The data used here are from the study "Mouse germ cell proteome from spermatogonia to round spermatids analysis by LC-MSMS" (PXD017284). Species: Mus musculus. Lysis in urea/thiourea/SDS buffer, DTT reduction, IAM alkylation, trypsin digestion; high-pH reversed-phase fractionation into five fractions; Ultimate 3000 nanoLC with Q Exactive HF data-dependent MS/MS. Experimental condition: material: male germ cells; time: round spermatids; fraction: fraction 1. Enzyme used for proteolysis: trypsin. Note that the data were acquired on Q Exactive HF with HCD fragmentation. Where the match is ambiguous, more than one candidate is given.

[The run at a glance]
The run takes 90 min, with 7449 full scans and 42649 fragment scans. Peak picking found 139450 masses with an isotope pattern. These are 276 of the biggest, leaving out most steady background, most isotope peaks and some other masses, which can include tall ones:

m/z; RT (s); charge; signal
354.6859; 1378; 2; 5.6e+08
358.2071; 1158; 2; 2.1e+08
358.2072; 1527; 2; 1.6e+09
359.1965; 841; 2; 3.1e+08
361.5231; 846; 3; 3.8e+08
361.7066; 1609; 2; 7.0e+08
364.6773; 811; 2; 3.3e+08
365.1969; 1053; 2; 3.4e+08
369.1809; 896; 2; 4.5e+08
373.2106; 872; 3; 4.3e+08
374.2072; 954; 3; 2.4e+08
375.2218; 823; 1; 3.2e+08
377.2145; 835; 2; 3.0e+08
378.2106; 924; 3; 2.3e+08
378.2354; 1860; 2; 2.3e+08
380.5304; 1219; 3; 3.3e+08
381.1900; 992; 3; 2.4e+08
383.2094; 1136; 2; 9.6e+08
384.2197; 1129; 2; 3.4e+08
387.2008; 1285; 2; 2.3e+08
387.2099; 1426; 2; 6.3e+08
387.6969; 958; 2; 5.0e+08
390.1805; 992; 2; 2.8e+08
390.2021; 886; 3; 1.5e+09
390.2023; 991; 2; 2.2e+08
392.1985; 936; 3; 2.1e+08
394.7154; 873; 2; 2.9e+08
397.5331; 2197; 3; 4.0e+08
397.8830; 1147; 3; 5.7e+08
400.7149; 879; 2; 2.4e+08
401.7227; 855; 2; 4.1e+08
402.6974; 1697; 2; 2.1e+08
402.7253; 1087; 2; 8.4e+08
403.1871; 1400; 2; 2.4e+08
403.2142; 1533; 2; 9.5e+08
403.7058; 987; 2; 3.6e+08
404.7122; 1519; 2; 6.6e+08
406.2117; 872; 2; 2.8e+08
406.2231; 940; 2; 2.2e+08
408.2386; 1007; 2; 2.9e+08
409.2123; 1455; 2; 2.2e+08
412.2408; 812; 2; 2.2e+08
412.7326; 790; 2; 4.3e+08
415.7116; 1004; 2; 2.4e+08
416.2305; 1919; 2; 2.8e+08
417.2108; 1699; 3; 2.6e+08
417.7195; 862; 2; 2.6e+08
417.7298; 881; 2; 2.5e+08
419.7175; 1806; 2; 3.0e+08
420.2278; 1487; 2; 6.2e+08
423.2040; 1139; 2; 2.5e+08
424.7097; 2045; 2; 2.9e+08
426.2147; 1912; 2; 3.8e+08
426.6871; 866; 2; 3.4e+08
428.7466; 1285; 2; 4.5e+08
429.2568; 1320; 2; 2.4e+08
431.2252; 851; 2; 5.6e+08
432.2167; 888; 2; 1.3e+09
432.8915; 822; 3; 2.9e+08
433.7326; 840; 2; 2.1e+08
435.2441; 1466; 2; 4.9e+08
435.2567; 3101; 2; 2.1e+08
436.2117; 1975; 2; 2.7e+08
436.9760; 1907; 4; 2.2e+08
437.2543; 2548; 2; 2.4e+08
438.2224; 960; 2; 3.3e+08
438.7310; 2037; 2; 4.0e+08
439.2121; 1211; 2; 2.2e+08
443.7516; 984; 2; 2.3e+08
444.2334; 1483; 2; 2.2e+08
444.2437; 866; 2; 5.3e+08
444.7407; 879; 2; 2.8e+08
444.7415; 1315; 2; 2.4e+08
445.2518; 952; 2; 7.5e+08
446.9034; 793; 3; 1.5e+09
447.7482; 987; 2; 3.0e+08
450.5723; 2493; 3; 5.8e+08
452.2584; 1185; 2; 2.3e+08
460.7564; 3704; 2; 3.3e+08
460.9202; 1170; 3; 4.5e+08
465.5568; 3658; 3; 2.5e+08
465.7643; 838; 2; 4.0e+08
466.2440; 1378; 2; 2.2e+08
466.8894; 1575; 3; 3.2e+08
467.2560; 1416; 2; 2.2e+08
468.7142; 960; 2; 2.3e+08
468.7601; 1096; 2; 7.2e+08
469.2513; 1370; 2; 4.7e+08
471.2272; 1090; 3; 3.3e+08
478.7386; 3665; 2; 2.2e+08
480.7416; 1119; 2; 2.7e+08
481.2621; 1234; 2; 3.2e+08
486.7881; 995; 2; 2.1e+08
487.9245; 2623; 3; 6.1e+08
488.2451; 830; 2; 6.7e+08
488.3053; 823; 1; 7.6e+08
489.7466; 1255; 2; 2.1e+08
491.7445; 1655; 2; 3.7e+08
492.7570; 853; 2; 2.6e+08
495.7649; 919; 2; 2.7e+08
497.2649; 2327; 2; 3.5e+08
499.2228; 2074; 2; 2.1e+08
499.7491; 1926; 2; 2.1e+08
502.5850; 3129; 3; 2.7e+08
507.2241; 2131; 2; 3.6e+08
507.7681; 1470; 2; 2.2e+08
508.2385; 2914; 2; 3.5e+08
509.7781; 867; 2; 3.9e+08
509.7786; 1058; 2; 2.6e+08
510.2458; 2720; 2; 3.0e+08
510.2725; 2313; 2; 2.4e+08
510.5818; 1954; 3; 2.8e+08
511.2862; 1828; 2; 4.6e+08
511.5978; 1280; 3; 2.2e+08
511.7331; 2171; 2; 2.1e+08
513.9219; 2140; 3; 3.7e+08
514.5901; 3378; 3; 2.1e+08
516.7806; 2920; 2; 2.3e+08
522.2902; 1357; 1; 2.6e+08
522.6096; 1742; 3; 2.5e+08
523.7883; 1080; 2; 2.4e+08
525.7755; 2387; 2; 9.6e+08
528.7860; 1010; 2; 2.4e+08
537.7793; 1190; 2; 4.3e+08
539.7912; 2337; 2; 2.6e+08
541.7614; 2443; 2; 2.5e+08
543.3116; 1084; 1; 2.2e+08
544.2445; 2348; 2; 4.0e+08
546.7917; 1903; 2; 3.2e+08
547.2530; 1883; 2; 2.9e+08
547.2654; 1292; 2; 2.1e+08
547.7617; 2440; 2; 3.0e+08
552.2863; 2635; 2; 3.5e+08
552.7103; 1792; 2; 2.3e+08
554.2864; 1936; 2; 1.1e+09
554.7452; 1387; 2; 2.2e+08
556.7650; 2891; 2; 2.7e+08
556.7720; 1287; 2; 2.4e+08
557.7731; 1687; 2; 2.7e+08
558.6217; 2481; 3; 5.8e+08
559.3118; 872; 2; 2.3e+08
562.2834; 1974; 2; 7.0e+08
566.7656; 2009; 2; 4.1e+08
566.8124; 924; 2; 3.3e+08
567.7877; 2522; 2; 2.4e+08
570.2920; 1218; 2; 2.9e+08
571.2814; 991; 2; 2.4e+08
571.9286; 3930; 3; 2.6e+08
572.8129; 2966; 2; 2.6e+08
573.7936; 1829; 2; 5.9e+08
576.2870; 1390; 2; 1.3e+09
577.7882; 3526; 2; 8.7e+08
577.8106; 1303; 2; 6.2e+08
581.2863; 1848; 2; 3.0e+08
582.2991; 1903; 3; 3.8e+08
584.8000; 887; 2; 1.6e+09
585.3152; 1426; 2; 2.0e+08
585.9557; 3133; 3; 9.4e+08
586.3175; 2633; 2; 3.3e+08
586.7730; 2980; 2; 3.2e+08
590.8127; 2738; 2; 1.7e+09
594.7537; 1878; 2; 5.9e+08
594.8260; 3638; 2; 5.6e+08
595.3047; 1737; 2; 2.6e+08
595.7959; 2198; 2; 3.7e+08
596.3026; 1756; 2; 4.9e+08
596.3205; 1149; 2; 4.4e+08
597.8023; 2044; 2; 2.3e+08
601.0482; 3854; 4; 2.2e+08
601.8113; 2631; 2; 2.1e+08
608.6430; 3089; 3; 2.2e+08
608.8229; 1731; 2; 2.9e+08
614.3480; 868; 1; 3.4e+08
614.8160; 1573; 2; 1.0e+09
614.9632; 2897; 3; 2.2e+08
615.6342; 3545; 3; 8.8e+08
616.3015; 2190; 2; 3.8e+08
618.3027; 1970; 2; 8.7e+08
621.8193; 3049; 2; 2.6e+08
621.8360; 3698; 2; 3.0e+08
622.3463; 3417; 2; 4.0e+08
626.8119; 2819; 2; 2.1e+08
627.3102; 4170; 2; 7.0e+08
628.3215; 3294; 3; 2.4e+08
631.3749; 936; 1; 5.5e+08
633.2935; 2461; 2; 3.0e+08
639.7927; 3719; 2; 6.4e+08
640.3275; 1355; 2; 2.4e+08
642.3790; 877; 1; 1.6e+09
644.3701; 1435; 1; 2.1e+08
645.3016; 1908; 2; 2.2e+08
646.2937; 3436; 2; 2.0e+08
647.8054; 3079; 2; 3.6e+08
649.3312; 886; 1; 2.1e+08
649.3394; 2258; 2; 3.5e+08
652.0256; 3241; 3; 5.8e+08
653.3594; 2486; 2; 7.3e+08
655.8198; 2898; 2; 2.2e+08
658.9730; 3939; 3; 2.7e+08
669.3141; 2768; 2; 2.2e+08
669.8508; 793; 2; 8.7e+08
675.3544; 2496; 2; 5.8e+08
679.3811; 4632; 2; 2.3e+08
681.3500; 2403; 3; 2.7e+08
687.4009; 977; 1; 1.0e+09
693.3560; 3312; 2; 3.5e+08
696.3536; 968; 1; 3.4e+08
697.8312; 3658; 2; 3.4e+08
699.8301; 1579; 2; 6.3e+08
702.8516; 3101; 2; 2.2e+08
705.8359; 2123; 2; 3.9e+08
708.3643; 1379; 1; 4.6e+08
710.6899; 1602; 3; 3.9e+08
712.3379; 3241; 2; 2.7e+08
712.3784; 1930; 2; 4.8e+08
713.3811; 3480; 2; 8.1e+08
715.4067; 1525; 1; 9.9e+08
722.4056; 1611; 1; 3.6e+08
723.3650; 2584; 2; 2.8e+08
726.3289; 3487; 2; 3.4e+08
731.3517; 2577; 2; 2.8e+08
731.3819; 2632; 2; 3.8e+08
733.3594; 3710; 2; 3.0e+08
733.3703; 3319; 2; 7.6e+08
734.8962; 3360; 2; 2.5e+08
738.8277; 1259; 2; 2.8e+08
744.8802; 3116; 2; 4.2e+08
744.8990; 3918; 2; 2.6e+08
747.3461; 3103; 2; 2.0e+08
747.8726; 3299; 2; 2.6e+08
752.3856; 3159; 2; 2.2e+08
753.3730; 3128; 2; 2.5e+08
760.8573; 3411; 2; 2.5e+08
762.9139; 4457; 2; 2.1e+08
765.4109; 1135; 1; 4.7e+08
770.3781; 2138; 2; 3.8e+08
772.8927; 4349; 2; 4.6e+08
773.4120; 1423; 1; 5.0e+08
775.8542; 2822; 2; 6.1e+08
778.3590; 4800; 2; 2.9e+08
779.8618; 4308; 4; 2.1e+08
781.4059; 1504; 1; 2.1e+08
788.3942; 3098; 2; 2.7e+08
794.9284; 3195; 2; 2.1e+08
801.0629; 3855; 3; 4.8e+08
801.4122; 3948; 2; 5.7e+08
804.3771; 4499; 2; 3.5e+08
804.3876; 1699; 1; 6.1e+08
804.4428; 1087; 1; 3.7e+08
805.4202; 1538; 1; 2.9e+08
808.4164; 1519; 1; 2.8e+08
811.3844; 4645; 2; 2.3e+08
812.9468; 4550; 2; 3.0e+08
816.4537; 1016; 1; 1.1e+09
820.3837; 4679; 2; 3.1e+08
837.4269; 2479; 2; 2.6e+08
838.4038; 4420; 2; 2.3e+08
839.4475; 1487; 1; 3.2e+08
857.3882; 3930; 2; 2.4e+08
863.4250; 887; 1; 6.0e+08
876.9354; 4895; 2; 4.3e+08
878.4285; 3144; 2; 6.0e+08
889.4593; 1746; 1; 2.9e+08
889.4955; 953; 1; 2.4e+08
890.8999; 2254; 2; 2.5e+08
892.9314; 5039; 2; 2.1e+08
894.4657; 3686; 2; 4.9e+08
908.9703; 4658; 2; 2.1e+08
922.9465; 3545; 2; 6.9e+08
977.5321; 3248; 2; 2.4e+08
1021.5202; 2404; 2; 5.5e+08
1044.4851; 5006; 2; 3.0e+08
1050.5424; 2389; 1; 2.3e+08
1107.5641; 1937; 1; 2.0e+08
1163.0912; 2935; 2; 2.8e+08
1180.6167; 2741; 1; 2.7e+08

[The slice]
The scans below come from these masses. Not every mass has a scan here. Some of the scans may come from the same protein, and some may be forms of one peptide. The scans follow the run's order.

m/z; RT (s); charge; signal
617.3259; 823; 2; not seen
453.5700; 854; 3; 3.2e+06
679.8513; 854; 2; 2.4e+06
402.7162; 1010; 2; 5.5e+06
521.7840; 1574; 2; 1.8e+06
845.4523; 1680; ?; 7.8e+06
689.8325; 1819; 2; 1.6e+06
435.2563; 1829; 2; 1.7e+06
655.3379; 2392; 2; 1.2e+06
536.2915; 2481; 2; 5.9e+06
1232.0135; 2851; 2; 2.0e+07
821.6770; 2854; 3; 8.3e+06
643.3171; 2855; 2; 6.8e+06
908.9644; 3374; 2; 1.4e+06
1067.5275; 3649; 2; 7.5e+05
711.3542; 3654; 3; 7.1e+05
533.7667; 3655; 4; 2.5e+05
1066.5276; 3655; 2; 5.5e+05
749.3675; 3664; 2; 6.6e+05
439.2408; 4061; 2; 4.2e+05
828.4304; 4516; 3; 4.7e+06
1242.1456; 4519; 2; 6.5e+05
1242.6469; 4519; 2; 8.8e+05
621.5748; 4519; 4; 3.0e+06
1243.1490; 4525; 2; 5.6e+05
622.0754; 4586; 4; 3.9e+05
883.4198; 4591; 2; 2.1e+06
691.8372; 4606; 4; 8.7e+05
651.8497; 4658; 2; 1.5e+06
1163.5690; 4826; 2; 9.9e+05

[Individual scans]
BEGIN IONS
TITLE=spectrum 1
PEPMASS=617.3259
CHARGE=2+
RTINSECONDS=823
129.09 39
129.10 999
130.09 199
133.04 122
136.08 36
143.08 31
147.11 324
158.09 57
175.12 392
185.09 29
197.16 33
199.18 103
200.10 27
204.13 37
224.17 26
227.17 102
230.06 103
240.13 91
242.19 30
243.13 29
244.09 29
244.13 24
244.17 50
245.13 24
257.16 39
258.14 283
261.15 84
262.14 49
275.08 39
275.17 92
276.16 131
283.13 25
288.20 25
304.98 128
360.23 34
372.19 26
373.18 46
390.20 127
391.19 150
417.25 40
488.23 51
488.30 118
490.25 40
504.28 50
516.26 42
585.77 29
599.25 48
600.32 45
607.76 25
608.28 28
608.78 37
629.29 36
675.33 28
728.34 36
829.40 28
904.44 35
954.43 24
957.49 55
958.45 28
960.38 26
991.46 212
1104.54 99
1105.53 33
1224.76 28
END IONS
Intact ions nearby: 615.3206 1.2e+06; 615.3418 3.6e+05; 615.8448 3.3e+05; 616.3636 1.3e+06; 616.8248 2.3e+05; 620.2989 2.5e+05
Shortlist: {"KLSTQGQVDEK picked at isotope +1": "confident, 99%"}
From: Serine/threonine-protein kinase SMG1 (Smg1, Q8BKX6)
Ions assigned: y(1) = 147.11; y(2) = 276.16; y(4) = 490.25; y(6) = 675.33; y(8) = 904.44; y(9) = 991.46; y(10) = 1104.54; b(2) = 242.19; b(9) = 957.49; y(1)-18 = 129.10; y(1)-17 = 130.09; y(2)-18 = 258.14; b(2)-18 = 224.17

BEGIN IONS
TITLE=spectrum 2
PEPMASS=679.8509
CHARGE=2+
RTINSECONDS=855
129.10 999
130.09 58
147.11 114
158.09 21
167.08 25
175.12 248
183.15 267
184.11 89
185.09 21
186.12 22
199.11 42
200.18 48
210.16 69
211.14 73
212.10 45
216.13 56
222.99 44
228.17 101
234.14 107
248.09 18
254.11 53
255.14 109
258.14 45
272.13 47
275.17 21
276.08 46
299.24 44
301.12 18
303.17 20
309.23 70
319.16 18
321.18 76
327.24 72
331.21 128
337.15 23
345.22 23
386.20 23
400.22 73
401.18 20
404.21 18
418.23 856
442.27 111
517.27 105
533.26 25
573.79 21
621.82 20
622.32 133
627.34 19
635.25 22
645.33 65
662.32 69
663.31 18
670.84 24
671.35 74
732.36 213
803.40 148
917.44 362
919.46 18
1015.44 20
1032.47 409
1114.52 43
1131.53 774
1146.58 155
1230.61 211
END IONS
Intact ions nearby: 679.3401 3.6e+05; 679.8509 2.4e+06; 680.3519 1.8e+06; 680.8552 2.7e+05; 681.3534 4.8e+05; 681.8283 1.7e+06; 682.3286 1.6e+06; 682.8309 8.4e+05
Shortlist: {"KVVDNASQGEGVR": "confident, 99%"}
From: Serine/threonine-protein kinase SMG1 (Smg1, Q8BKX6)
Ions assigned: y(1) = 175.12; y(3) = 331.21; y(5) = 517.27; y(6) = 645.33; y(7) = 732.36; y(8) = 803.40; y(9) = 917.44; y(10) = 1032.47; y(11) = 1131.53; y(12) = 1230.61; b(2) = 228.17; b(3) = 327.24; b(4) = 442.27; b(6) = 627.34; y(1)-17 = 158.09; y(10)-17 = 1015.44; y(11)-17 = 1114.52; b(2)-18 = 210.16; b(2)-17 = 211.14; b(3)-18 = 309.23; a(2) = 200.18; a(3) = 299.24; parent-18^2 = 670.84; parent-17^2 = 671.35; internal-NASQ = 401.18

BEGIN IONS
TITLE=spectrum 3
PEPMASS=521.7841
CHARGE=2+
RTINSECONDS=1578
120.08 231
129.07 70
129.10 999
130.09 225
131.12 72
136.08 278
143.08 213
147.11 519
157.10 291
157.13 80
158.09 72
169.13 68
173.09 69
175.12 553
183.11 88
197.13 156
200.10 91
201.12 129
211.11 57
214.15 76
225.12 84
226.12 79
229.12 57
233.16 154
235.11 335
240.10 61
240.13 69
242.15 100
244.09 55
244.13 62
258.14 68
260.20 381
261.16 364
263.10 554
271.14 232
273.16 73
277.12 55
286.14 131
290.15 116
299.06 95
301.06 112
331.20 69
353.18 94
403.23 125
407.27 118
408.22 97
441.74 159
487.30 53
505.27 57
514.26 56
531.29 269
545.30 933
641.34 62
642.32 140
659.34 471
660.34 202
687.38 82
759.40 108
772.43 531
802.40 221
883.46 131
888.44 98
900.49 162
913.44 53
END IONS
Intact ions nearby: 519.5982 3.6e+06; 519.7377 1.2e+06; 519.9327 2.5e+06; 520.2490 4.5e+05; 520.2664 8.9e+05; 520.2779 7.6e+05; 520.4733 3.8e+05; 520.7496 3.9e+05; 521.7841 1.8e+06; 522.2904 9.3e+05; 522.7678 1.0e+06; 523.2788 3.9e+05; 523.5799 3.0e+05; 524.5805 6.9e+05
Shortlist: {"AAQLQQLDR": "confident, 99%"}
From: Mediator of RNA polymerase II transcription subunit 26 (Med26, Q7TN02)
Ions assigned: y(1) = 175.12; y(2) = 290.15; y(3) = 403.23; y(4) = 531.29; y(5) = 659.34; y(6) = 772.43; y(7) = 900.49; b(2) = 143.08; b(3) = 271.14; y(1)-17 = 158.09; y(4)-17 = 514.26; y(5)-18 = 641.34; y(5)-17 = 642.32; y(7)-17 = 883.46; y(7)-18^2 = 441.74
Probable co-eluting peptide: GVEVDPSVSR [z=2] - b(2) = 157.10; b(3) = 286.14; y(5) = 545.30; y(7) = 759.40; y(8) = 888.44

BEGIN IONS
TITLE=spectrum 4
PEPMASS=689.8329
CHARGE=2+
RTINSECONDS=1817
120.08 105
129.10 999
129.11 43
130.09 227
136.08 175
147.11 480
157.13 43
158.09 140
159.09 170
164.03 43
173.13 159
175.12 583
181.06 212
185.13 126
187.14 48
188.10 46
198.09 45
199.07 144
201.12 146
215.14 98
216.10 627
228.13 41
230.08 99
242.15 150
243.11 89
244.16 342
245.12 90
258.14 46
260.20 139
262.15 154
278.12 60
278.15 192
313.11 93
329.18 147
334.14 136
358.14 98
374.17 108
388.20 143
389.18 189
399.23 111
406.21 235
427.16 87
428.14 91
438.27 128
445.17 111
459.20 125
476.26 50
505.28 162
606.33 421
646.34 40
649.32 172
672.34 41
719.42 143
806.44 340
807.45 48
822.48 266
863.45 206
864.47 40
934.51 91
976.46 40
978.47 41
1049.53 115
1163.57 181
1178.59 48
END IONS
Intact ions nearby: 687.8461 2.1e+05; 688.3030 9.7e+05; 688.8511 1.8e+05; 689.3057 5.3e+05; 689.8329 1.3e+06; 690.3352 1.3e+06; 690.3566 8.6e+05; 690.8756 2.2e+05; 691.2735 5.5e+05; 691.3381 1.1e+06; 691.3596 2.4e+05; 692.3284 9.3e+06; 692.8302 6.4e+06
Shortlist: {"SQNDQSITVQMK": "confident, 99%"}
From: GRIP and coiled-coil domain-containing protein 2 (Gcc2, Q8CHG3)
Ions assigned: y(1) = 147.11; y(2) = 278.15; y(3) = 406.21; y(4) = 505.28; y(5) = 606.33; y(6) = 719.42; y(7) = 806.44; y(8) = 934.51; y(9) = 1049.53; y(10) = 1163.57; b(2) = 216.10; b(4) = 445.17; y(1)-18 = 129.10; y(1)-17 = 130.09; y(3)-18 = 388.20; y(3)-17 = 389.18; b(2)-18 = 198.09; b(2)-17 = 199.07; b(3)-17 = 313.11; b(4)-18 = 427.16; b(4)-17 = 428.14; a(2) = 188.10; internal-QSI = 329.18; internal-QND = 358.14

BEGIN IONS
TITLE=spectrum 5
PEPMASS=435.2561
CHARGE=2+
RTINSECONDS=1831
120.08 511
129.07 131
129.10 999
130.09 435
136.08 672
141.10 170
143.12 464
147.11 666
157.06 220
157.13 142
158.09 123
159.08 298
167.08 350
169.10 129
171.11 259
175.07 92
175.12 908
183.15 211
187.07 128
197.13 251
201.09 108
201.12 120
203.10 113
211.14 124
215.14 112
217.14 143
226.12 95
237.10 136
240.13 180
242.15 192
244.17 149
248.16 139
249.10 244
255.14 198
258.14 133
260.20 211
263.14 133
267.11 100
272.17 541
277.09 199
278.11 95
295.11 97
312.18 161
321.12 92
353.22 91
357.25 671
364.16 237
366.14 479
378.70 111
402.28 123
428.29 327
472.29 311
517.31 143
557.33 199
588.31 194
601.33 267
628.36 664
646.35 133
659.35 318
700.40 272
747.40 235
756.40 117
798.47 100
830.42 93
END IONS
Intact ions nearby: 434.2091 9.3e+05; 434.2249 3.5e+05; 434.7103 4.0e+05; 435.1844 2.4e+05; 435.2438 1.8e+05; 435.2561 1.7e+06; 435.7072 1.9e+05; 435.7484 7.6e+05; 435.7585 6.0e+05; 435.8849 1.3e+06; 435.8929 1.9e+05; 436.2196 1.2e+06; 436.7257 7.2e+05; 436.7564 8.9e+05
Shortlist: {"AGLAEAPLK": "confident, 99%"}
From: Zinc finger protein 446 (Zfp446, Q8C9M8)
Ions assigned: y(1) = 147.11; y(2) = 260.20; y(3) = 357.25; y(4) = 428.29; y(5) = 557.33; y(6) = 628.36; y(8) = 798.47; b(2) = 129.07; b(3) = 242.15; y(1)-18 = 129.10; y(1)-17 = 130.09

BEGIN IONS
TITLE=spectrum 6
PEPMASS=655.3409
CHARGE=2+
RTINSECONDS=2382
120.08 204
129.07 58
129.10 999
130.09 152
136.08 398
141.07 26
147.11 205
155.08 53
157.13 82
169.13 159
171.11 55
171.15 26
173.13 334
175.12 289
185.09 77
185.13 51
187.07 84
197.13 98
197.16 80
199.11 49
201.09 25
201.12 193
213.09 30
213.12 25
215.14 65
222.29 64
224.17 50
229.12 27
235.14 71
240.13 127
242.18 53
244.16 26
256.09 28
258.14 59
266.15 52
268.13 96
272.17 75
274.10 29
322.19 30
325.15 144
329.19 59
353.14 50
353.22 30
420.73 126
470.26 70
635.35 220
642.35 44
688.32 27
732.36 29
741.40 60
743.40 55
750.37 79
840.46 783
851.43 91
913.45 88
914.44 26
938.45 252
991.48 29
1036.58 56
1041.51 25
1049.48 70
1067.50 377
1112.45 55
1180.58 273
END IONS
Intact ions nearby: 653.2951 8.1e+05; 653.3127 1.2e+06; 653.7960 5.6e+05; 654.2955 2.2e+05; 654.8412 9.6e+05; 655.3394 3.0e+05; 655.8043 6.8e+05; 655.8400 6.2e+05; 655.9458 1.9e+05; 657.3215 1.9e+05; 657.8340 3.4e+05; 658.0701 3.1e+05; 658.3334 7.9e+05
Shortlist: {"ADSPVPTEQLPR": "confident, 99%"}
From: Mediator of RNA polymerase II transcription subunit 26 (Med26, Q7TN02)
Ions assigned: y(1) = 175.12; y(2) = 272.17; y(5) = 642.35; y(6) = 743.40; y(7) = 840.46; y(7)^2 = 420.73; y(9) = 1036.58; b(2) = 187.07; b(3) = 274.10; b(3)-18 = 256.09; b(4)-18 = 353.14

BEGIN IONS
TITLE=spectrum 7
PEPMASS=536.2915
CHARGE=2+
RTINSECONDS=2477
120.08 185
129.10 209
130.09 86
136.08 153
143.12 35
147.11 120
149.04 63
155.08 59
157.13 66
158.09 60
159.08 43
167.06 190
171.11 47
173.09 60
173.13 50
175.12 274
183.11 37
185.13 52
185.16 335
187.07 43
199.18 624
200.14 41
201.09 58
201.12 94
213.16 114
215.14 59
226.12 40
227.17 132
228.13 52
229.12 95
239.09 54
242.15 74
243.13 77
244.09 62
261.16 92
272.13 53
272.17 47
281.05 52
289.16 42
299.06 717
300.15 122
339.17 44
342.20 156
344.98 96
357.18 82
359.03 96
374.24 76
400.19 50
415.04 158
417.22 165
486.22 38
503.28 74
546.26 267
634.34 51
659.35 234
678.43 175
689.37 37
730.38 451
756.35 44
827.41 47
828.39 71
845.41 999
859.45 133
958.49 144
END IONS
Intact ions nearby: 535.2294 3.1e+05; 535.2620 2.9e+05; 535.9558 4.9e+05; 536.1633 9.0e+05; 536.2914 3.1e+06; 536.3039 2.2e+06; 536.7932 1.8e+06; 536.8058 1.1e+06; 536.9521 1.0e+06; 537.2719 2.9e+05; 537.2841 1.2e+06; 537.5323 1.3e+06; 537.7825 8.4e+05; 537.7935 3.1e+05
Shortlist: {"LLDALEQNR": "confident, 99%"}
From: Predicted gene 1140 (Gm14692, A2BH01)
Ions assigned: y(1) = 175.12; y(2) = 289.16; y(3) = 417.22; y(4) = 546.26; y(5) = 659.35; y(6) = 730.38; y(7) = 845.41; y(8) = 958.49; b(2) = 227.17; b(3) = 342.20; y(1)-17 = 158.09; y(2)-17 = 272.13; y(3)-17 = 400.19; y(7)-17 = 828.39; a(2) = 199.18; internal-AL-28 = 157.13; internal-DA-28 = 159.08; internal-AL = 185.13; internal-DA = 187.07; internal-LD-28 = 201.12; internal-LE-28 = 215.14; internal-LD = 229.12; internal-LE = 243.13; internal-LDA = 300.15

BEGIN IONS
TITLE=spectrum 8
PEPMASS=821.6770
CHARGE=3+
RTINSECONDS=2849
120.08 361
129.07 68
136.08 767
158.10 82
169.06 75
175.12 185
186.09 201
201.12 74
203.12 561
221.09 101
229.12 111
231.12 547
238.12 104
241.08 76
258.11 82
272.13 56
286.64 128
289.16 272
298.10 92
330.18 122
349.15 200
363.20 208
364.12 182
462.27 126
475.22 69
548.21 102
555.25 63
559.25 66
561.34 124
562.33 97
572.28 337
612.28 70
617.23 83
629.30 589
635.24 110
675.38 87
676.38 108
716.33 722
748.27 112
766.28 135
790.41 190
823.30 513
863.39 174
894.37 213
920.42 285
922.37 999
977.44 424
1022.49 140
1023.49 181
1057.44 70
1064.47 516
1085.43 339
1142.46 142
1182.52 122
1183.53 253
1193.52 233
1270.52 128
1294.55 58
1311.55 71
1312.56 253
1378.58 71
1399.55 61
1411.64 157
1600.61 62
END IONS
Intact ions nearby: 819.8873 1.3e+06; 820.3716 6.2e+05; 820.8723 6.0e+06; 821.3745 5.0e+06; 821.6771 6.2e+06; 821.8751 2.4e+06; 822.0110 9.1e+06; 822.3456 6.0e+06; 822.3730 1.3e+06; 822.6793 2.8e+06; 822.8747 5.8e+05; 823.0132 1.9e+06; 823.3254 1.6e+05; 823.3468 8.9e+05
Shortlist: {"[Gln->pyro-Glu]-QDHPSSMGVYGQESGGFSGPGENR": "confident, 99%"}
From: RNA-binding protein EWS (Ewsr1, Q61545)
Ions assigned: y(1) = 175.12; y(2) = 289.16; y(4) = 475.22; y(4)^2 = 238.12; y(5) = 572.28; y(5)^2 = 286.64; y(6) = 629.30; y(7) = 716.33; y(8) = 863.39; y(9) = 920.42; y(10) = 977.44; y(11) = 1064.47; y(12) = 1193.52; y(14) = 1378.58; b(3) = 364.12; b(5) = 548.21; b(6) = 635.24; b(7) = 766.28; b(8) = 823.30; b(9) = 922.37; b(10) = 1085.43; b(11) = 1142.46; b(12) = 1270.52; b(13) = 1399.55; b(16) = 1600.61; y(2)-17 = 272.13; y(5)-17 = 555.25; y(6)-17 = 612.28; b(6)-18 = 617.23; b(7)-18 = 748.27; a(9) = 894.37; a(10) = 1057.44; internal-GQ = 186.09; internal-YG = 221.09; internal-QE = 258.11; internal-YGQ = 349.15; internal-PSSMGV = 559.25; Imm-F = 120.08; Imm-Y = 136.08

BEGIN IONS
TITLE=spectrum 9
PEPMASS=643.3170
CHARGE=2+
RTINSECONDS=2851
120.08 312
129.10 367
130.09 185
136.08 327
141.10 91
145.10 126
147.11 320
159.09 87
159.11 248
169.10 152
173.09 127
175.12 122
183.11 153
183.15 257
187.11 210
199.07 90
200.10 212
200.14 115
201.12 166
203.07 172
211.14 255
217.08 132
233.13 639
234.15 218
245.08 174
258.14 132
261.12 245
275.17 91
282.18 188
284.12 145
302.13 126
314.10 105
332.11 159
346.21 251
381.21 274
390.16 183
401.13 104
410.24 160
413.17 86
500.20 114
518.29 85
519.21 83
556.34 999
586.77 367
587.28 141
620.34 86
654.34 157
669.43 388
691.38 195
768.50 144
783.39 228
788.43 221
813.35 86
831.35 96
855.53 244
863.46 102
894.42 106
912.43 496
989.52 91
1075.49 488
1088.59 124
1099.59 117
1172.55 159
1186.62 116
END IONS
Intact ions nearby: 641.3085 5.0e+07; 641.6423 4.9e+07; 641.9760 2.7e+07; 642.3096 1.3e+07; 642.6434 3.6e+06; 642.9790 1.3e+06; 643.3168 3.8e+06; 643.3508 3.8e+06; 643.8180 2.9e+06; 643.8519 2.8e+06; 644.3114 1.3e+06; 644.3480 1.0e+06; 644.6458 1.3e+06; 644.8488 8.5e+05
Shortlist: {"IPYEESSVFSK": "confident, 99%"}
From: HSPB1-associated protein 1 (Hspbap1, Q8BK58)
Ions assigned: y(1) = 147.11; y(2) = 234.15; y(3) = 381.21; y(6) = 654.34; y(7) = 783.39; y(8) = 912.43; y(9) = 1075.49; y(10) = 1172.55; y(10)^2 = 586.77; b(2) = 211.14; y(1)-18 = 129.10; y(1)-17 = 130.09; y(8)-18 = 894.42; a(2) = 183.15; a(3) = 346.21; internal-PYE = 390.16; internal-PYEE = 519.21; Imm-F = 120.08; Imm-Y = 136.08
Probable co-eluting peptide: VSDESVLPLAQK [z=2] - b(2) = 187.11; y(2) = 275.17; b(3) = 302.13; y(5) = 556.34; y(6) = 669.43; y(7) = 768.50; y(8) = 855.53; y(10) = 1099.59; y(11) = 1186.62

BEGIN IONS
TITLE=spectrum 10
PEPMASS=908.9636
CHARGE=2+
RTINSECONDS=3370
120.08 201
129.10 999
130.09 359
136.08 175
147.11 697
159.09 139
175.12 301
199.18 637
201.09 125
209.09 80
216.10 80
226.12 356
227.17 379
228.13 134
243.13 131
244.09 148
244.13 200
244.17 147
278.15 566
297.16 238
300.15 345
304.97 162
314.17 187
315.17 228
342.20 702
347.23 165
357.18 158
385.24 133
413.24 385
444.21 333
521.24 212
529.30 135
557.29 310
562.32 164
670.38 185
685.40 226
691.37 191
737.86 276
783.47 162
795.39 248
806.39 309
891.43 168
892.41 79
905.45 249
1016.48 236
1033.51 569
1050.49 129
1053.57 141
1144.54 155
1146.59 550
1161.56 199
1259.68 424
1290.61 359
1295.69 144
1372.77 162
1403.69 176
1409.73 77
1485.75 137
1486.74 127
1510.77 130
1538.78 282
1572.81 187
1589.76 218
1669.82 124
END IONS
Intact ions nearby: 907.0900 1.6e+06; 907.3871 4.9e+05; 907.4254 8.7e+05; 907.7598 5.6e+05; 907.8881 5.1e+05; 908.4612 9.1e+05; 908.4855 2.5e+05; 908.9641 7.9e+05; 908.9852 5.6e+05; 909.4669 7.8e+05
Shortlist: {"LLDALEQNRLENEMK picked at isotope +1": "confident, 99%"}
From: Predicted gene 1140 (Gm14692, A2BH01)
Ions assigned: y(1) = 147.11; y(2) = 278.15; y(4) = 521.24; y(8) = 1033.51; y(9) = 1161.56; y(10) = 1290.61; y(11) = 1403.69; y(12)^2 = 737.86; y(13) = 1589.76; y(13)^2 = 795.39; b(2) = 227.17; b(3) = 342.20; b(4) = 413.24; b(9) = 1053.57; b(11) = 1295.69; b(12) = 1409.73; b(13) = 1538.78; b(14) = 1669.82; y(1)-18 = 129.10; y(1)-17 = 130.09; y(8)-17 = 1016.48; y(9)-17 = 1144.54; a(2) = 199.18; a(4) = 385.24; a(13) = 1510.77; internal-EN-28 = 216.10; internal-LE = 243.13; internal-EN = 244.09; internal-LDA = 300.15; internal-ALE = 314.17; internal-LEN = 357.18

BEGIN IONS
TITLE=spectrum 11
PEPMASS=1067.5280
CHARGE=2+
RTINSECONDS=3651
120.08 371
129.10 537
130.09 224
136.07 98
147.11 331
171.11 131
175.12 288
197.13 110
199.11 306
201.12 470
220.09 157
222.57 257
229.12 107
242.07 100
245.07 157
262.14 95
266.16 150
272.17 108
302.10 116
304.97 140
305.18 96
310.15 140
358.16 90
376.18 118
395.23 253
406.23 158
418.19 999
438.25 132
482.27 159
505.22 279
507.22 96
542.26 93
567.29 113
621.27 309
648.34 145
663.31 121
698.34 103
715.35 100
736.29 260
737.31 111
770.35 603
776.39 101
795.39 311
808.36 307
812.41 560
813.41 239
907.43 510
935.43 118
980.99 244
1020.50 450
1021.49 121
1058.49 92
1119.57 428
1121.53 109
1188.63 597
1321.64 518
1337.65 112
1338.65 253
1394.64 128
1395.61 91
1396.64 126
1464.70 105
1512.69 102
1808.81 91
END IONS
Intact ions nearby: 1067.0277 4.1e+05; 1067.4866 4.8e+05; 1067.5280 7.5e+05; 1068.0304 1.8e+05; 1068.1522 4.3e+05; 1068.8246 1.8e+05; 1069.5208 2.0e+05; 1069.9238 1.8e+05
Shortlist: {"ATHKEEVTELMSQIETSAK picked at isotope +2": "leaning, 80%", "something else": "doubtful, 20%"}
From: GRIP and coiled-coil domain-containing protein 2 (Gcc2, Q8CHG3), if the peptide is right
Ions assigned: y(1) = 147.11; y(3) = 305.18; y(4) = 406.23; y(6) = 648.34; y(12) = 1337.65; b(3) = 310.15; b(4) = 438.25; b(5) = 567.29; b(7) = 795.39; y(1)-18 = 129.10; y(1)-17 = 130.09; y(2)-17 = 201.12; b(10)-17 = 1121.53; b(12)-18 = 1338.65

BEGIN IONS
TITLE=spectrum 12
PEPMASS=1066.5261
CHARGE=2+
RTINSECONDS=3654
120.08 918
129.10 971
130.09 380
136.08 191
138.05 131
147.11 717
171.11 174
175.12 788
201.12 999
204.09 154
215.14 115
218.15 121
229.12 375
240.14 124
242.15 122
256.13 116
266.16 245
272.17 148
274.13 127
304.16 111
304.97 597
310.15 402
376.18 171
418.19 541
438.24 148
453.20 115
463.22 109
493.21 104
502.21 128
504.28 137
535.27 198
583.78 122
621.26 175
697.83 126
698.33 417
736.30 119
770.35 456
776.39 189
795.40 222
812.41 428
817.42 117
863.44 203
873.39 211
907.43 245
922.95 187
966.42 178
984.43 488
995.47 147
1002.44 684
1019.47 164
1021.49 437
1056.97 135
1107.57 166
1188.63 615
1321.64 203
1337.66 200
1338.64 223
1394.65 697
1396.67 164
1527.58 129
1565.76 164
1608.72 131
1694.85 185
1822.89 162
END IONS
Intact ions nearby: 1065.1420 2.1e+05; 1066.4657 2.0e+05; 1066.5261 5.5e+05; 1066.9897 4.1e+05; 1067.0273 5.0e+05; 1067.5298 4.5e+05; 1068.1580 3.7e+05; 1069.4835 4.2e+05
Shortlist: {"ATHKEEVTELMSQIETSAK": "confident, 99%"}
From: GRIP and coiled-coil domain-containing protein 2 (Gcc2, Q8CHG3)
Ions assigned: y(1) = 147.11; y(2) = 218.15; y(5) = 535.27; y(8) = 863.44; y(10) = 1107.57; y(12) = 1337.66; y(14) = 1565.76; y(15) = 1694.85; y(16) = 1822.89; b(3) = 310.15; b(4) = 438.24; b(7) = 795.40; y(1)-18 = 129.10; y(1)-17 = 130.09; y(2)-17 = 201.12; b(12)-18 = 1338.64

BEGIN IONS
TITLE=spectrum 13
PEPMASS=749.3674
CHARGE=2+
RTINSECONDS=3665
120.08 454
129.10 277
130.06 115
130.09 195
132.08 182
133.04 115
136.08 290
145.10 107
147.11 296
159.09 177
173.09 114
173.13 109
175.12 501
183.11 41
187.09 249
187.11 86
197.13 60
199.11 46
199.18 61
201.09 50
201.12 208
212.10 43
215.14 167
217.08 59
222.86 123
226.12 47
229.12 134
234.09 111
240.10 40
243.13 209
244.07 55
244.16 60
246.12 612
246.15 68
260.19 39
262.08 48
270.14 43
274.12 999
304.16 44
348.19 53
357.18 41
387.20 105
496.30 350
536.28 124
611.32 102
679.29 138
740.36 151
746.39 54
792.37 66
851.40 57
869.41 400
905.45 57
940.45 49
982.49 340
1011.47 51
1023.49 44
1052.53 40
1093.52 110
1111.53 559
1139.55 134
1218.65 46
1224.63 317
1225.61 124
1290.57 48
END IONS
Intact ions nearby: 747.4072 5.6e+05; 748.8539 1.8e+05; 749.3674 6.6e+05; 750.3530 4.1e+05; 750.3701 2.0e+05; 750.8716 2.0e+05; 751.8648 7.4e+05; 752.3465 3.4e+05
Shortlist: {"SWIELEEDHLAR": "confident, 99%"}
From: HSPB1-associated protein 1 (Hspbap1, Q8BK58)
Ions assigned: y(1) = 175.12; y(2) = 246.15; y(4) = 496.30; y(5) = 611.32; y(6) = 740.36; y(7) = 869.41; y(8) = 982.49; y(9) = 1111.53; y(10) = 1224.63; b(2) = 274.12; b(3) = 387.20; y(7)-18 = 851.40; y(9)-18 = 1093.52; a(2) = 246.12; internal-IE-28 = 215.14; internal-IE = 243.13; Imm-W = 159.09

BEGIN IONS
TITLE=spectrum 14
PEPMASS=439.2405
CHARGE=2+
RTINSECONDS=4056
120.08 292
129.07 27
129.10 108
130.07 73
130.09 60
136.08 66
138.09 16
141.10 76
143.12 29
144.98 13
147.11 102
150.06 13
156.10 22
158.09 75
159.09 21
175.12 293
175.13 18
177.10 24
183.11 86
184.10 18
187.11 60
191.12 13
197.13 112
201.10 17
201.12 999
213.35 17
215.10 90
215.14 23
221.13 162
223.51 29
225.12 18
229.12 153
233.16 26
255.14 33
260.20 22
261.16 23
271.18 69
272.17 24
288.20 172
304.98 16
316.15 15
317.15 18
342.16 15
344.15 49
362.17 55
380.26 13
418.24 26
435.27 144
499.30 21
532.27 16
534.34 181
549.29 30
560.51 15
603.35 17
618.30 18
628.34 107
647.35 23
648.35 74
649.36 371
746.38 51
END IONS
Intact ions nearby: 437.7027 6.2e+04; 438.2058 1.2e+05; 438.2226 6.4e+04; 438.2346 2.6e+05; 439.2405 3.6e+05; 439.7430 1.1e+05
Shortlist: {"DLDVFLR": "confident, 99%"}
From: Membrane-associated guanylate kinase, WW and PDZ domain-containing protein 3 (Magi3, Q9EQJ9)
Ions assigned: y(1) = 175.12; y(2) = 288.20; y(3) = 435.27; y(4) = 534.34; y(5) = 649.36; b(2) = 229.12; b(3) = 344.15; y(1)-17 = 158.09; y(2)-17 = 271.18; y(3)-17 = 418.24; a(2) = 201.12; a(3) = 316.15; internal-DV-28 = 187.11; internal-DV = 215.10; internal-FL-28 = 233.16; internal-FL = 261.16; internal-DVF = 362.17; Imm-F = 120.08

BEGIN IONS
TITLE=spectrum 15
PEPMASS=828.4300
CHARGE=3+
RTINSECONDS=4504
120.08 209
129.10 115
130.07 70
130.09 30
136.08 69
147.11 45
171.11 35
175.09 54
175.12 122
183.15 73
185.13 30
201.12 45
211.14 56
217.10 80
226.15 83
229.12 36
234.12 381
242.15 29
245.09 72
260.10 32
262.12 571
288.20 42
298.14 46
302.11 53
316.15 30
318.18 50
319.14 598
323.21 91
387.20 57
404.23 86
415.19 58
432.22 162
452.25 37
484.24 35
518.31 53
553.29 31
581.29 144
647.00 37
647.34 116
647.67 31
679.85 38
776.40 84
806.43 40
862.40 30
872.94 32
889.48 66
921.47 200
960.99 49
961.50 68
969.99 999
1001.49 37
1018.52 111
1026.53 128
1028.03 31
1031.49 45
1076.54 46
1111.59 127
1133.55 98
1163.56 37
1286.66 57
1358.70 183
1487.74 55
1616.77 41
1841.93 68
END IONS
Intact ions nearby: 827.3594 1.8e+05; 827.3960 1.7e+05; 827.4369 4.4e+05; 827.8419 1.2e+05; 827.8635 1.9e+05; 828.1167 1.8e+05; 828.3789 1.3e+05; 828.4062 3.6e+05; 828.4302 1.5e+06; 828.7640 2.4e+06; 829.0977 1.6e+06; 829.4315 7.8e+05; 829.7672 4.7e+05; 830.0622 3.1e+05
Shortlist: {"NFGILPPKEEPKDEIEEMVLR": "confident, 99%"}
From: Phosducin-like protein 2 (Pdcl2, Q78Y63)
Ions assigned: y(1) = 175.12; y(2) = 288.20; y(4) = 518.31; y(6) = 776.40; y(7) = 889.48; y(8) = 1018.52; y(9) = 1133.55; y(11) = 1358.70; y(11)^2 = 679.85; y(12) = 1487.74; y(13) = 1616.77; y(14)^2 = 872.94; y(15) = 1841.93; y(15)^2 = 921.47; y(16)^2 = 969.99; y(17)^2 = 1026.53; y(19)^2 = 1111.59; b(2) = 262.12; b(3) = 319.14; b(4) = 432.22; y(8)-17 = 1001.49; y(16)-18^2 = 960.99; b(2)-17 = 245.09; b(3)-17 = 302.11; b(4)-17 = 415.19; a(2) = 234.12; a(4) = 404.23; internal-GI = 171.11; internal-LP-28 = 183.15; internal-LP = 211.14; internal-PK = 226.15; internal-FGI = 318.18; internal-PPK = 323.21; internal-PPKE = 452.25; internal-PKEE = 484.24; internal-PPKEE = 581.29; Imm-F = 120.08; y(16)-18^2 M+1 = 961.50

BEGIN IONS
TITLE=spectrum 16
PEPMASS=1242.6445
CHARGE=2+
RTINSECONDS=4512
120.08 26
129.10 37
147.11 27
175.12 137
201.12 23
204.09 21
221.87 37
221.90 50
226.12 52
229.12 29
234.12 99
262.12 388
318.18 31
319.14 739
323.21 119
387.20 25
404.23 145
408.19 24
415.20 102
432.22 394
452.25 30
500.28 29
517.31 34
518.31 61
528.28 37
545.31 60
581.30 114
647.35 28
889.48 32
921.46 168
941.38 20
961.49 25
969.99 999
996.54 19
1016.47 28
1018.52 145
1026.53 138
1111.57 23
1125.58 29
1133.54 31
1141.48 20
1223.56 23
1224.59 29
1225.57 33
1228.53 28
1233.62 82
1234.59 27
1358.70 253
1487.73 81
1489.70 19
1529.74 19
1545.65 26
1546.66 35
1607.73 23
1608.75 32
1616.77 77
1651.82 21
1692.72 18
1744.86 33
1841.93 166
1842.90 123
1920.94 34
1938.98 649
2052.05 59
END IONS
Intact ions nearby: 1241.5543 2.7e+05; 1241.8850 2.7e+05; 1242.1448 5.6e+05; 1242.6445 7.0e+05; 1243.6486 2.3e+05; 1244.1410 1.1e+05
Shortlist: {"NFGILPPKEEPKDEIEEMVLR picked at isotope +1": "confident, 99%"}
From: Phosducin-like protein 2 (Pdcl2, Q78Y63)
Ions assigned: y(1) = 175.12; y(4) = 518.31; y(5) = 647.35; y(7) = 889.48; y(8) = 1018.52; y(9) = 1133.54; y(11) = 1358.70; y(12) = 1487.73; y(13) = 1616.77; y(14) = 1744.86; y(15) = 1841.93; y(15)^2 = 921.46; y(16) = 1938.98; y(16)^2 = 969.99; y(17) = 2052.05; y(17)^2 = 1026.53; y(19)^2 = 1111.57; b(2) = 262.12; b(3) = 319.14; b(4) = 432.22; b(5) = 545.31; b(9) = 996.54; b(10) = 1125.58; y(16)-18 = 1920.94; y(16)-17^2 = 961.49; b(4)-17 = 415.20; b(5)-17 = 528.28; a(2) = 234.12; a(4) = 404.23; a(5) = 517.31; parent-17^2 = 1233.62; internal-FGI = 318.18; internal-PPK = 323.21; internal-PPKE = 452.25; Imm-F = 120.08

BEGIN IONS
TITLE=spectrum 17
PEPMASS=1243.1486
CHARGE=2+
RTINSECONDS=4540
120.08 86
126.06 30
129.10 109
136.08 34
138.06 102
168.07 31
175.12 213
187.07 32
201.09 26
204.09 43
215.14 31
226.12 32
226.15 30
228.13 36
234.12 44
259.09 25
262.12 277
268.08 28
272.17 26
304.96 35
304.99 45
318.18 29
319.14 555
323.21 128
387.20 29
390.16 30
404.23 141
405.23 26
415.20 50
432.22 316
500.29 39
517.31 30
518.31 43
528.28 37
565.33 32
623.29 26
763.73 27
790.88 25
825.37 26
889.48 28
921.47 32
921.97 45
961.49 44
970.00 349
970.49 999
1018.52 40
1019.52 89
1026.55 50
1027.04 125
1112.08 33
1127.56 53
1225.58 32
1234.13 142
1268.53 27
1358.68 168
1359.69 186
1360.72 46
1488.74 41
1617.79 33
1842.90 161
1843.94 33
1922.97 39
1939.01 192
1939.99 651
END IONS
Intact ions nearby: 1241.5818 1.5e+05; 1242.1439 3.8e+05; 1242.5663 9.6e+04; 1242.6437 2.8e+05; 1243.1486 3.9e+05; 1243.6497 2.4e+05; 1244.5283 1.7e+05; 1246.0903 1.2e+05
Shortlist: {"NFGILPPKEEPKDEIEEMVLR picked at isotope +2": "confident, 99%"}
From: Phosducin-like protein 2 (Pdcl2, Q78Y63)
Ions assigned: y(1) = 175.12; y(4) = 518.31; y(7) = 889.48; y(8) = 1018.52; y(11) = 1358.68; y(15)^2 = 921.47; y(16) = 1939.01; y(16)^2 = 970.00; y(17)^2 = 1026.55; b(2) = 262.12; b(3) = 319.14; b(4) = 432.22; y(16)-17^2 = 961.49; b(4)-17 = 415.20; b(5)-17 = 528.28; a(2) = 234.12; a(4) = 404.23; internal-FGI = 318.18; internal-PPK = 323.21; Imm-F = 120.08; y(15)^2 M+1 = 921.97; y(16)^2 M+1 = 970.49; y(11) M+1 = 1359.69

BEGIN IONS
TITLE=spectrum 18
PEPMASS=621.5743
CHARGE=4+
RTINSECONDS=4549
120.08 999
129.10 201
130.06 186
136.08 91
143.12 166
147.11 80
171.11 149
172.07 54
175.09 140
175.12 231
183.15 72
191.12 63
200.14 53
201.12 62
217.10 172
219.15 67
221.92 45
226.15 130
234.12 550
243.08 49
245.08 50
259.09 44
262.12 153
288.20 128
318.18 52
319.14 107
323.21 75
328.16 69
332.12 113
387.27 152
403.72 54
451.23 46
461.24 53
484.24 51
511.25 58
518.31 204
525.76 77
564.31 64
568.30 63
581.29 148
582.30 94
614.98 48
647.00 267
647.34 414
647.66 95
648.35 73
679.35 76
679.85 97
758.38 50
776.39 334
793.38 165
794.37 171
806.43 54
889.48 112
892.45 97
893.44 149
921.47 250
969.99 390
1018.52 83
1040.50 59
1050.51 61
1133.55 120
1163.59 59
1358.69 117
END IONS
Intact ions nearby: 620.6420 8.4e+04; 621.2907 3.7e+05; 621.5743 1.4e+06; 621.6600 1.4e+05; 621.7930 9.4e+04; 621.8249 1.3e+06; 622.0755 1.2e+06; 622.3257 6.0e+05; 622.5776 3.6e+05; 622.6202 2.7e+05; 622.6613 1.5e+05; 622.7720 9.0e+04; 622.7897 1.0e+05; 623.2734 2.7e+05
Same neutral mass as scan 15, in a different charge state. Recurring here: scan 15's y(6), y(7), y(8), y(9), y(11), y(11)^2, y(15)^2 and y(16)^2.
Shortlist: {"NFGILPPKEEPKDEIEEMVLR": "confident, 99%"}
From: Phosducin-like protein 2 (Pdcl2, Q78Y63)
Ions assigned: y(1) = 175.12; y(2) = 288.20; y(3) = 387.27; y(4) = 518.31; y(6) = 776.39; y(7) = 889.48; y(8) = 1018.52; y(9) = 1133.55; y(11) = 1358.69; y(11)^2 = 679.85; y(14)^3 = 582.30; y(15)^2 = 921.47; y(16)^2 = 969.99; y(16)^3 = 647.00; b(2) = 262.12; b(3) = 319.14; y(6)-18 = 758.38; b(18)-17^2 = 1040.50; a(2) = 234.12; internal-GI-28 = 143.12; internal-GI = 171.11; internal-PK = 226.15; internal-DE = 245.08; internal-EE = 259.09; internal-FGI = 318.18; internal-PPK = 323.21; internal-PKEE = 484.24; internal-PPKEE = 581.29; Imm-F = 120.08

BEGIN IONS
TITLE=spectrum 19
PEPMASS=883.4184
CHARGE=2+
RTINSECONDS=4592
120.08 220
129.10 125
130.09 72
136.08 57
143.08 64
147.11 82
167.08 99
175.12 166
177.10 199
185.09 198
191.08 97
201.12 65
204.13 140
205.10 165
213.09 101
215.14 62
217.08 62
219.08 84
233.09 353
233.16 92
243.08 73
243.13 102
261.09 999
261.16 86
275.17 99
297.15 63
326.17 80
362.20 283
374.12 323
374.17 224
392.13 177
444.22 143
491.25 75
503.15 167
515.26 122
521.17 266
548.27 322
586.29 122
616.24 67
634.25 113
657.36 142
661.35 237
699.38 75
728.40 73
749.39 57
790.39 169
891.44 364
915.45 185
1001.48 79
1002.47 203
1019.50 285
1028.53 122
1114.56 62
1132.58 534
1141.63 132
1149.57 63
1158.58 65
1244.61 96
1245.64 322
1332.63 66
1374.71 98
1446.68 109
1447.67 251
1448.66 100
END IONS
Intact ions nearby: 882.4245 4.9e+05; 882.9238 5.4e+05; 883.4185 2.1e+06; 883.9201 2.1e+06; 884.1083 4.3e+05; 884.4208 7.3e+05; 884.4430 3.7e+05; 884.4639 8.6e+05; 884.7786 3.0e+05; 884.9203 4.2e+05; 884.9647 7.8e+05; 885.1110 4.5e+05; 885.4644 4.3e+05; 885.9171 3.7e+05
Shortlist: {"EMMEILQTELGESAGK": "confident, 99%"}
From: GRIP and coiled-coil domain-containing protein 2 (Gcc2, Q8CHG3)
Ions assigned: y(1) = 147.11; y(2) = 204.13; y(3) = 275.17; y(4) = 362.20; y(5) = 491.25; y(6) = 548.27; y(7) = 661.35; y(8) = 790.39; y(9) = 891.44; y(10) = 1019.50; y(11) = 1132.58; y(13) = 1374.71; b(2) = 261.09; b(3) = 392.13; b(4) = 521.17; b(5) = 634.25; y(1)-18 = 129.10; y(1)-17 = 130.09; y(10)-18 = 1001.48; y(10)-17 = 1002.47; b(2)-18 = 243.08; b(3)-18 = 374.12; b(5)-18 = 616.24; a(2) = 233.09; internal-EI-28 = 215.14; internal-ES = 217.08; internal-EI = 243.13; internal-MEI = 374.17

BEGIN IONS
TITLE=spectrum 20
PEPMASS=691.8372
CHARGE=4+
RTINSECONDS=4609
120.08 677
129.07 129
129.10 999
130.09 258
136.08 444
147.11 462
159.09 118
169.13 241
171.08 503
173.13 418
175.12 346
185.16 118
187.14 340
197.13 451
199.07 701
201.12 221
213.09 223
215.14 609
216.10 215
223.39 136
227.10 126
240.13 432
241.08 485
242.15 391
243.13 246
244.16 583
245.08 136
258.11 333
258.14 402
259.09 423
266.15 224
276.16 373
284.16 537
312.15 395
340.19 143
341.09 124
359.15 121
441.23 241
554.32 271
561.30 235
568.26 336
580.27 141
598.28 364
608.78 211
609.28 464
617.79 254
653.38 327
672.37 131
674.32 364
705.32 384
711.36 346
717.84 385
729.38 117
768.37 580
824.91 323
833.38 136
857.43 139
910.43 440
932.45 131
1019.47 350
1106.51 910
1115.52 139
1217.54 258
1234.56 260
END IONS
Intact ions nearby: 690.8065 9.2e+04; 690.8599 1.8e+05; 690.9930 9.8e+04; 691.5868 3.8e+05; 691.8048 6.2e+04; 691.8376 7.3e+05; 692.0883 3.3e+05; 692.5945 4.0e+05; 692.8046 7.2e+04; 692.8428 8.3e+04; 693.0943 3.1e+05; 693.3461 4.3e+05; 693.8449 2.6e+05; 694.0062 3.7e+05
Shortlist: {"EKQETLQEEITSLQSSVQHYEEK picked at isotope +1": "confident, 99%"}
From: GRIP and coiled-coil domain-containing protein 2 (Gcc2, Q8CHG3)
Ions assigned: y(1) = 147.11; y(2) = 276.16; y(4) = 568.26; y(5) = 705.32; y(6) = 833.38; y(7) = 932.45; y(8) = 1019.47; y(9) = 1106.51; y(10) = 1234.56; y(10)^2 = 617.79; y(11)^2 = 674.32; y(12)^2 = 717.84; y(13)^2 = 768.37; y(14)^2 = 824.91; b(2) = 258.14; b(6) = 729.38; b(7) = 857.43; b(9) = 1115.52; y(1)-18 = 129.10; y(1)-17 = 130.09; y(10)-17 = 1217.54; y(10)-18^2 = 608.78; y(10)-17^2 = 609.28; b(2)-18 = 240.13; b(5)-18 = 598.28; b(6)-18 = 711.36; internal-SL-28 = 173.13; internal-TL-28 = 187.14; internal-TL-18 = 197.13; internal-SL = 201.12; internal-TL = 215.14; internal-QS = 216.10; internal-EE-18 = 241.08; internal-LQ = 242.15; internal-EI = 243.13; internal-QE = 258.11; internal-EE = 259.09; internal-QET = 359.15; Imm-Y = 136.08

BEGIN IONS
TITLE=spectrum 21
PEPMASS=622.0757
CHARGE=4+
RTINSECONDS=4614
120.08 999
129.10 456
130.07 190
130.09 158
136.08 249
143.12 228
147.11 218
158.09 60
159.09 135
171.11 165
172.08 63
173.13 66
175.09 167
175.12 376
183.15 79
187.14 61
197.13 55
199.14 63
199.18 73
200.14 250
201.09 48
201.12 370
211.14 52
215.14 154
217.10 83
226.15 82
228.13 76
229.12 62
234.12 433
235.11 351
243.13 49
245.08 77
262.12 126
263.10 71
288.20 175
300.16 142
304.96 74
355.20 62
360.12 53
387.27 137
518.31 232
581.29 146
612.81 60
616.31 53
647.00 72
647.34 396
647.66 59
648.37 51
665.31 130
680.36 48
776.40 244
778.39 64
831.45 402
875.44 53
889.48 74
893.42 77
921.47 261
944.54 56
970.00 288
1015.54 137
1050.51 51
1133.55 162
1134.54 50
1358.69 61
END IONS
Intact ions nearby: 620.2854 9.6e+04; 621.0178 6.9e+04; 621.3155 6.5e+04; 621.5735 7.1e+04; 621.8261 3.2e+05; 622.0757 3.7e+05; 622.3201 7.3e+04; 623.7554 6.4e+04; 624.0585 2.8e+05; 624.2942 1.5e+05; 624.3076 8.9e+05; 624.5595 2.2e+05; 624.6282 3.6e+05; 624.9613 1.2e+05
Shortlist: {"NFGILPPKEEPKDEIEEMVLR picked at isotope +2": "confident, 99%"}
From: Phosducin-like protein 2 (Pdcl2, Q78Y63)
Ions assigned: y(1) = 175.12; y(2) = 288.20; y(3) = 387.27; y(4) = 518.31; y(5) = 647.34; y(6) = 776.40; y(7) = 889.48; y(9) = 1133.55; y(11) = 1358.69; y(15)^2 = 921.47; y(16)^2 = 970.00; y(16)^3 = 647.00; b(2) = 262.12; y(1)-17 = 158.09; a(2) = 234.12; internal-GI-28 = 143.12; internal-GI = 171.11; internal-LP-28 = 183.15; internal-LP = 211.14; internal-EI-28 = 215.14; internal-PK = 226.15; internal-EI = 243.13; internal-DE = 245.08; internal-PKE = 355.20; internal-PPKEE = 581.29; Imm-F = 120.08

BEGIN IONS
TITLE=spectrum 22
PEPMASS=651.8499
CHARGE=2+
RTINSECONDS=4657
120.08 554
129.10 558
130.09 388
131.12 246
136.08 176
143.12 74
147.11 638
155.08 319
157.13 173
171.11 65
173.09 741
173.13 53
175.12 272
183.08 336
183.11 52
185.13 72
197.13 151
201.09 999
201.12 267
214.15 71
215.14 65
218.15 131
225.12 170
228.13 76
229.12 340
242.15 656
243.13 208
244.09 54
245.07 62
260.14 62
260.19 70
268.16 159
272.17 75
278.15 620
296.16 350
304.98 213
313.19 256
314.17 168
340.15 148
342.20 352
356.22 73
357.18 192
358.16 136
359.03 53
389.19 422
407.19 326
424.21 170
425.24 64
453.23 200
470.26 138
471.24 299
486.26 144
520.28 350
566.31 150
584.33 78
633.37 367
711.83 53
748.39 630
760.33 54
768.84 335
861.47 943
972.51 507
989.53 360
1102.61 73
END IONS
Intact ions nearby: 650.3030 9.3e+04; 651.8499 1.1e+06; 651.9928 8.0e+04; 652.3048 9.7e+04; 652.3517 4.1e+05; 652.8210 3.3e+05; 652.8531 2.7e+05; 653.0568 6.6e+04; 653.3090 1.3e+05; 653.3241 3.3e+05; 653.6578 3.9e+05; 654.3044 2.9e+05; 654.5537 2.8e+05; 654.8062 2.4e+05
Shortlist: {"EALQLDLLEMK": "confident, 99%"}
From: GRIP and coiled-coil domain-containing protein 2 (Gcc2, Q8CHG3)
Ions assigned: y(1) = 147.11; y(2) = 278.15; y(3) = 407.19; y(4) = 520.28; y(5) = 633.37; y(6) = 748.39; y(7) = 861.47; y(8) = 989.53; y(9) = 1102.61; b(2) = 201.09; b(3) = 314.17; y(1)-18 = 129.10; y(1)-17 = 130.09; y(2)-18 = 260.14; y(3)-18 = 389.19; y(8)-17 = 972.51; y(8)-18^2 = 486.26; b(2)-18 = 183.08; b(3)-18 = 296.16; b(4)-18 = 424.21; a(2) = 173.09; internal-AL-28 = 157.13; internal-AL = 185.13; internal-LD-28 = 201.12; internal-LQ-28 = 214.15; internal-LE-28 = 215.14; internal-LE-18 = 225.12; internal-LD = 229.12; internal-LQ = 242.15; internal-LE = 243.13; internal-ALQ = 313.19; internal-LDL = 342.20; internal-LLE = 356.22; internal-QLD = 357.18; internal-LQLD = 470.26; internal-DLLE = 471.24

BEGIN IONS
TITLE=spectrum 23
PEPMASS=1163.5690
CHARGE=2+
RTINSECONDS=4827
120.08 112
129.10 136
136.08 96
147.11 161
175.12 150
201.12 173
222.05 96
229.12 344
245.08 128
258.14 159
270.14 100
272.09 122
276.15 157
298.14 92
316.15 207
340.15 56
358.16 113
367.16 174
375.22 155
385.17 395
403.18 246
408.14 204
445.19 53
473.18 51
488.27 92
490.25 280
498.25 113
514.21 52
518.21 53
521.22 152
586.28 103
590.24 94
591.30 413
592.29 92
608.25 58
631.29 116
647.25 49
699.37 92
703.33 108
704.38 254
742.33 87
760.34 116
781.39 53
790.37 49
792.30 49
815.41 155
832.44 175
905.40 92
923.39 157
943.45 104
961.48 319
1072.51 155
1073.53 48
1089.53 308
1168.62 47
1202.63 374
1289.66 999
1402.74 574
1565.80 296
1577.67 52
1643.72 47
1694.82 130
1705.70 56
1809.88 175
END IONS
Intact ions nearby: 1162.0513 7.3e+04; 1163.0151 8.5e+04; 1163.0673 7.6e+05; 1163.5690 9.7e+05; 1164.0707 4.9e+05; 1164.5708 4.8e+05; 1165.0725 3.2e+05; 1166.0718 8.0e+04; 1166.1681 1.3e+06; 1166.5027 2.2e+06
Shortlist: {"LDSSLDEYLSLQEQLTDVEK picked at isotope +1": "confident, 99%"}
From: Serine/threonine-protein kinase SMG1 (Smg1, Q8BKX6)
Ions assigned: y(1) = 147.11; y(2) = 276.15; y(3) = 375.22; y(4) = 490.25; y(5) = 591.30; y(6) = 704.38; y(7) = 832.44; y(8) = 961.48; y(9) = 1089.53; y(10) = 1202.63; y(11) = 1289.66; y(12) = 1402.74; y(13) = 1565.80; y(14) = 1694.82; y(15) = 1809.88; b(2) = 229.12; b(3) = 316.15; b(4) = 403.18; b(6) = 631.29; b(7) = 760.34; b(8) = 923.39; y(1)-18 = 129.10; y(2)-18 = 258.14; y(7)-17 = 815.41; y(9)-17 = 1072.51; b(3)-18 = 298.14; b(4)-18 = 385.17; b(5)-18 = 498.25; b(7)-18 = 742.33; b(8)-18 = 905.40; a(2) = 201.12; internal-DE = 245.08; internal-LDE-18 = 340.15; internal-LDE = 358.16; internal-DEY = 408.14; internal-SLDE = 445.19; internal-LDEY = 521.22; Imm-Y = 136.08

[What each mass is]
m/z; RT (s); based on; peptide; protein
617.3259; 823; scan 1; KLSTQGQVDEK picked at isotope +1; Smg1
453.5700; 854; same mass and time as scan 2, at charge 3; KVVDNASQGEGVR; Smg1
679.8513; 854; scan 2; KVVDNASQGEGVR; Smg1
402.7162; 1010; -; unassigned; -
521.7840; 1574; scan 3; AAQLQQLDR; Med26
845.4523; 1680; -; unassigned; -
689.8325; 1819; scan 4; SQNDQSITVQMK; Gcc2
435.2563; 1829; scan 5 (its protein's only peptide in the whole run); AGLAEAPLK; Zfp446 (rests on one peptide)
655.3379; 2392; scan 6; ADSPVPTEQLPR; Med26
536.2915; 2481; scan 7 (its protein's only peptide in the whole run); LLDALEQNR; Predicted gene 1140 (A2BH01) (rests on one peptide)
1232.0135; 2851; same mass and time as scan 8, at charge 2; [Gln->pyro-Glu]-QDHPSSMGVYGQESGGFSGPGENR; Ewsr1
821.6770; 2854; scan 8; [Gln->pyro-Glu]-QDHPSSMGVYGQESGGFSGPGENR; Ewsr1
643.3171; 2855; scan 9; IPYEESSVFSK; Hspbap1
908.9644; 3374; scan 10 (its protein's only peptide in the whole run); LLDALEQNRLENEMK picked at isotope +1; Predicted gene 1140 (A2BH01) (rests on one peptide)
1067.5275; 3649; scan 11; ATHKEEVTELMSQIETSAK picked at isotope +2 (uncertain); Gcc2, if the peptide is right
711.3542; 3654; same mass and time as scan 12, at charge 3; ATHKEEVTELMSQIETSAK; Gcc2
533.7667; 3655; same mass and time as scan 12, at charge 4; ATHKEEVTELMSQIETSAK; Gcc2
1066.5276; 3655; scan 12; ATHKEEVTELMSQIETSAK; Gcc2
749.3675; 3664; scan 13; SWIELEEDHLAR; Hspbap1
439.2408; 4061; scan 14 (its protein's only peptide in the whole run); DLDVFLR; Magi3 (rests on one peptide)
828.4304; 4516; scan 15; NFGILPPKEEPKDEIEEMVLR; Pdcl2
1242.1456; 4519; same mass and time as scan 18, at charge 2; NFGILPPKEEPKDEIEEMVLR; Pdcl2
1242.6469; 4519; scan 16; NFGILPPKEEPKDEIEEMVLR picked at isotope +1; Pdcl2
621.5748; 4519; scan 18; NFGILPPKEEPKDEIEEMVLR; Pdcl2
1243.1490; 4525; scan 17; NFGILPPKEEPKDEIEEMVLR picked at isotope +2; Pdcl2
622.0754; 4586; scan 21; NFGILPPKEEPKDEIEEMVLR picked at isotope +2; Pdcl2
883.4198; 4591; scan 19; EMMEILQTELGESAGK; Gcc2
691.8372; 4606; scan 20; EKQETLQEEITSLQSSVQHYEEK picked at isotope +1; Gcc2
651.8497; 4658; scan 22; EALQLDLLEMK; Gcc2
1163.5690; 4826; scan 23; LDSSLDEYLSLQEQLTDVEK picked at isotope +1; Smg1

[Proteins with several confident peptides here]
- Scans 1, 2 and 23: 3 peptides of Serine/threonine-protein kinase SMG1 (Smg1, Q8BKX6). These scans cover residues 1466-1476, 1630-1642 and 2486-2505 of its 3658 residues.
- Scans 3 and 6: 2 peptides of Mediator of RNA polymerase II transcription subunit 26 (Med26, Q7TN02). These scans cover residues 247-255 and 433-444 of its 588 residues.
- Scans 4, 12, 19, 20 and 22: 5 peptides of GRIP and coiled-coil domain-containing protein 2 (Gcc2, Q8CHG3). These scans cover residues 245-263, 480-495, 655-666, 846-856 and 1187-1209 of its 1680 residues. Scan 11 may belong here too.
- Scans 7 and 10: 2 peptides of Predicted gene 1140 (Gm14692, A2BH01). These scans cover residues 188-202 of its 229 residues.
- Scans 9 and 13: 2 peptides of HSPB1-associated protein 1 (Hspbap1, Q8BK58). These scans cover residues 209-219 and 271-282 of its 483 residues.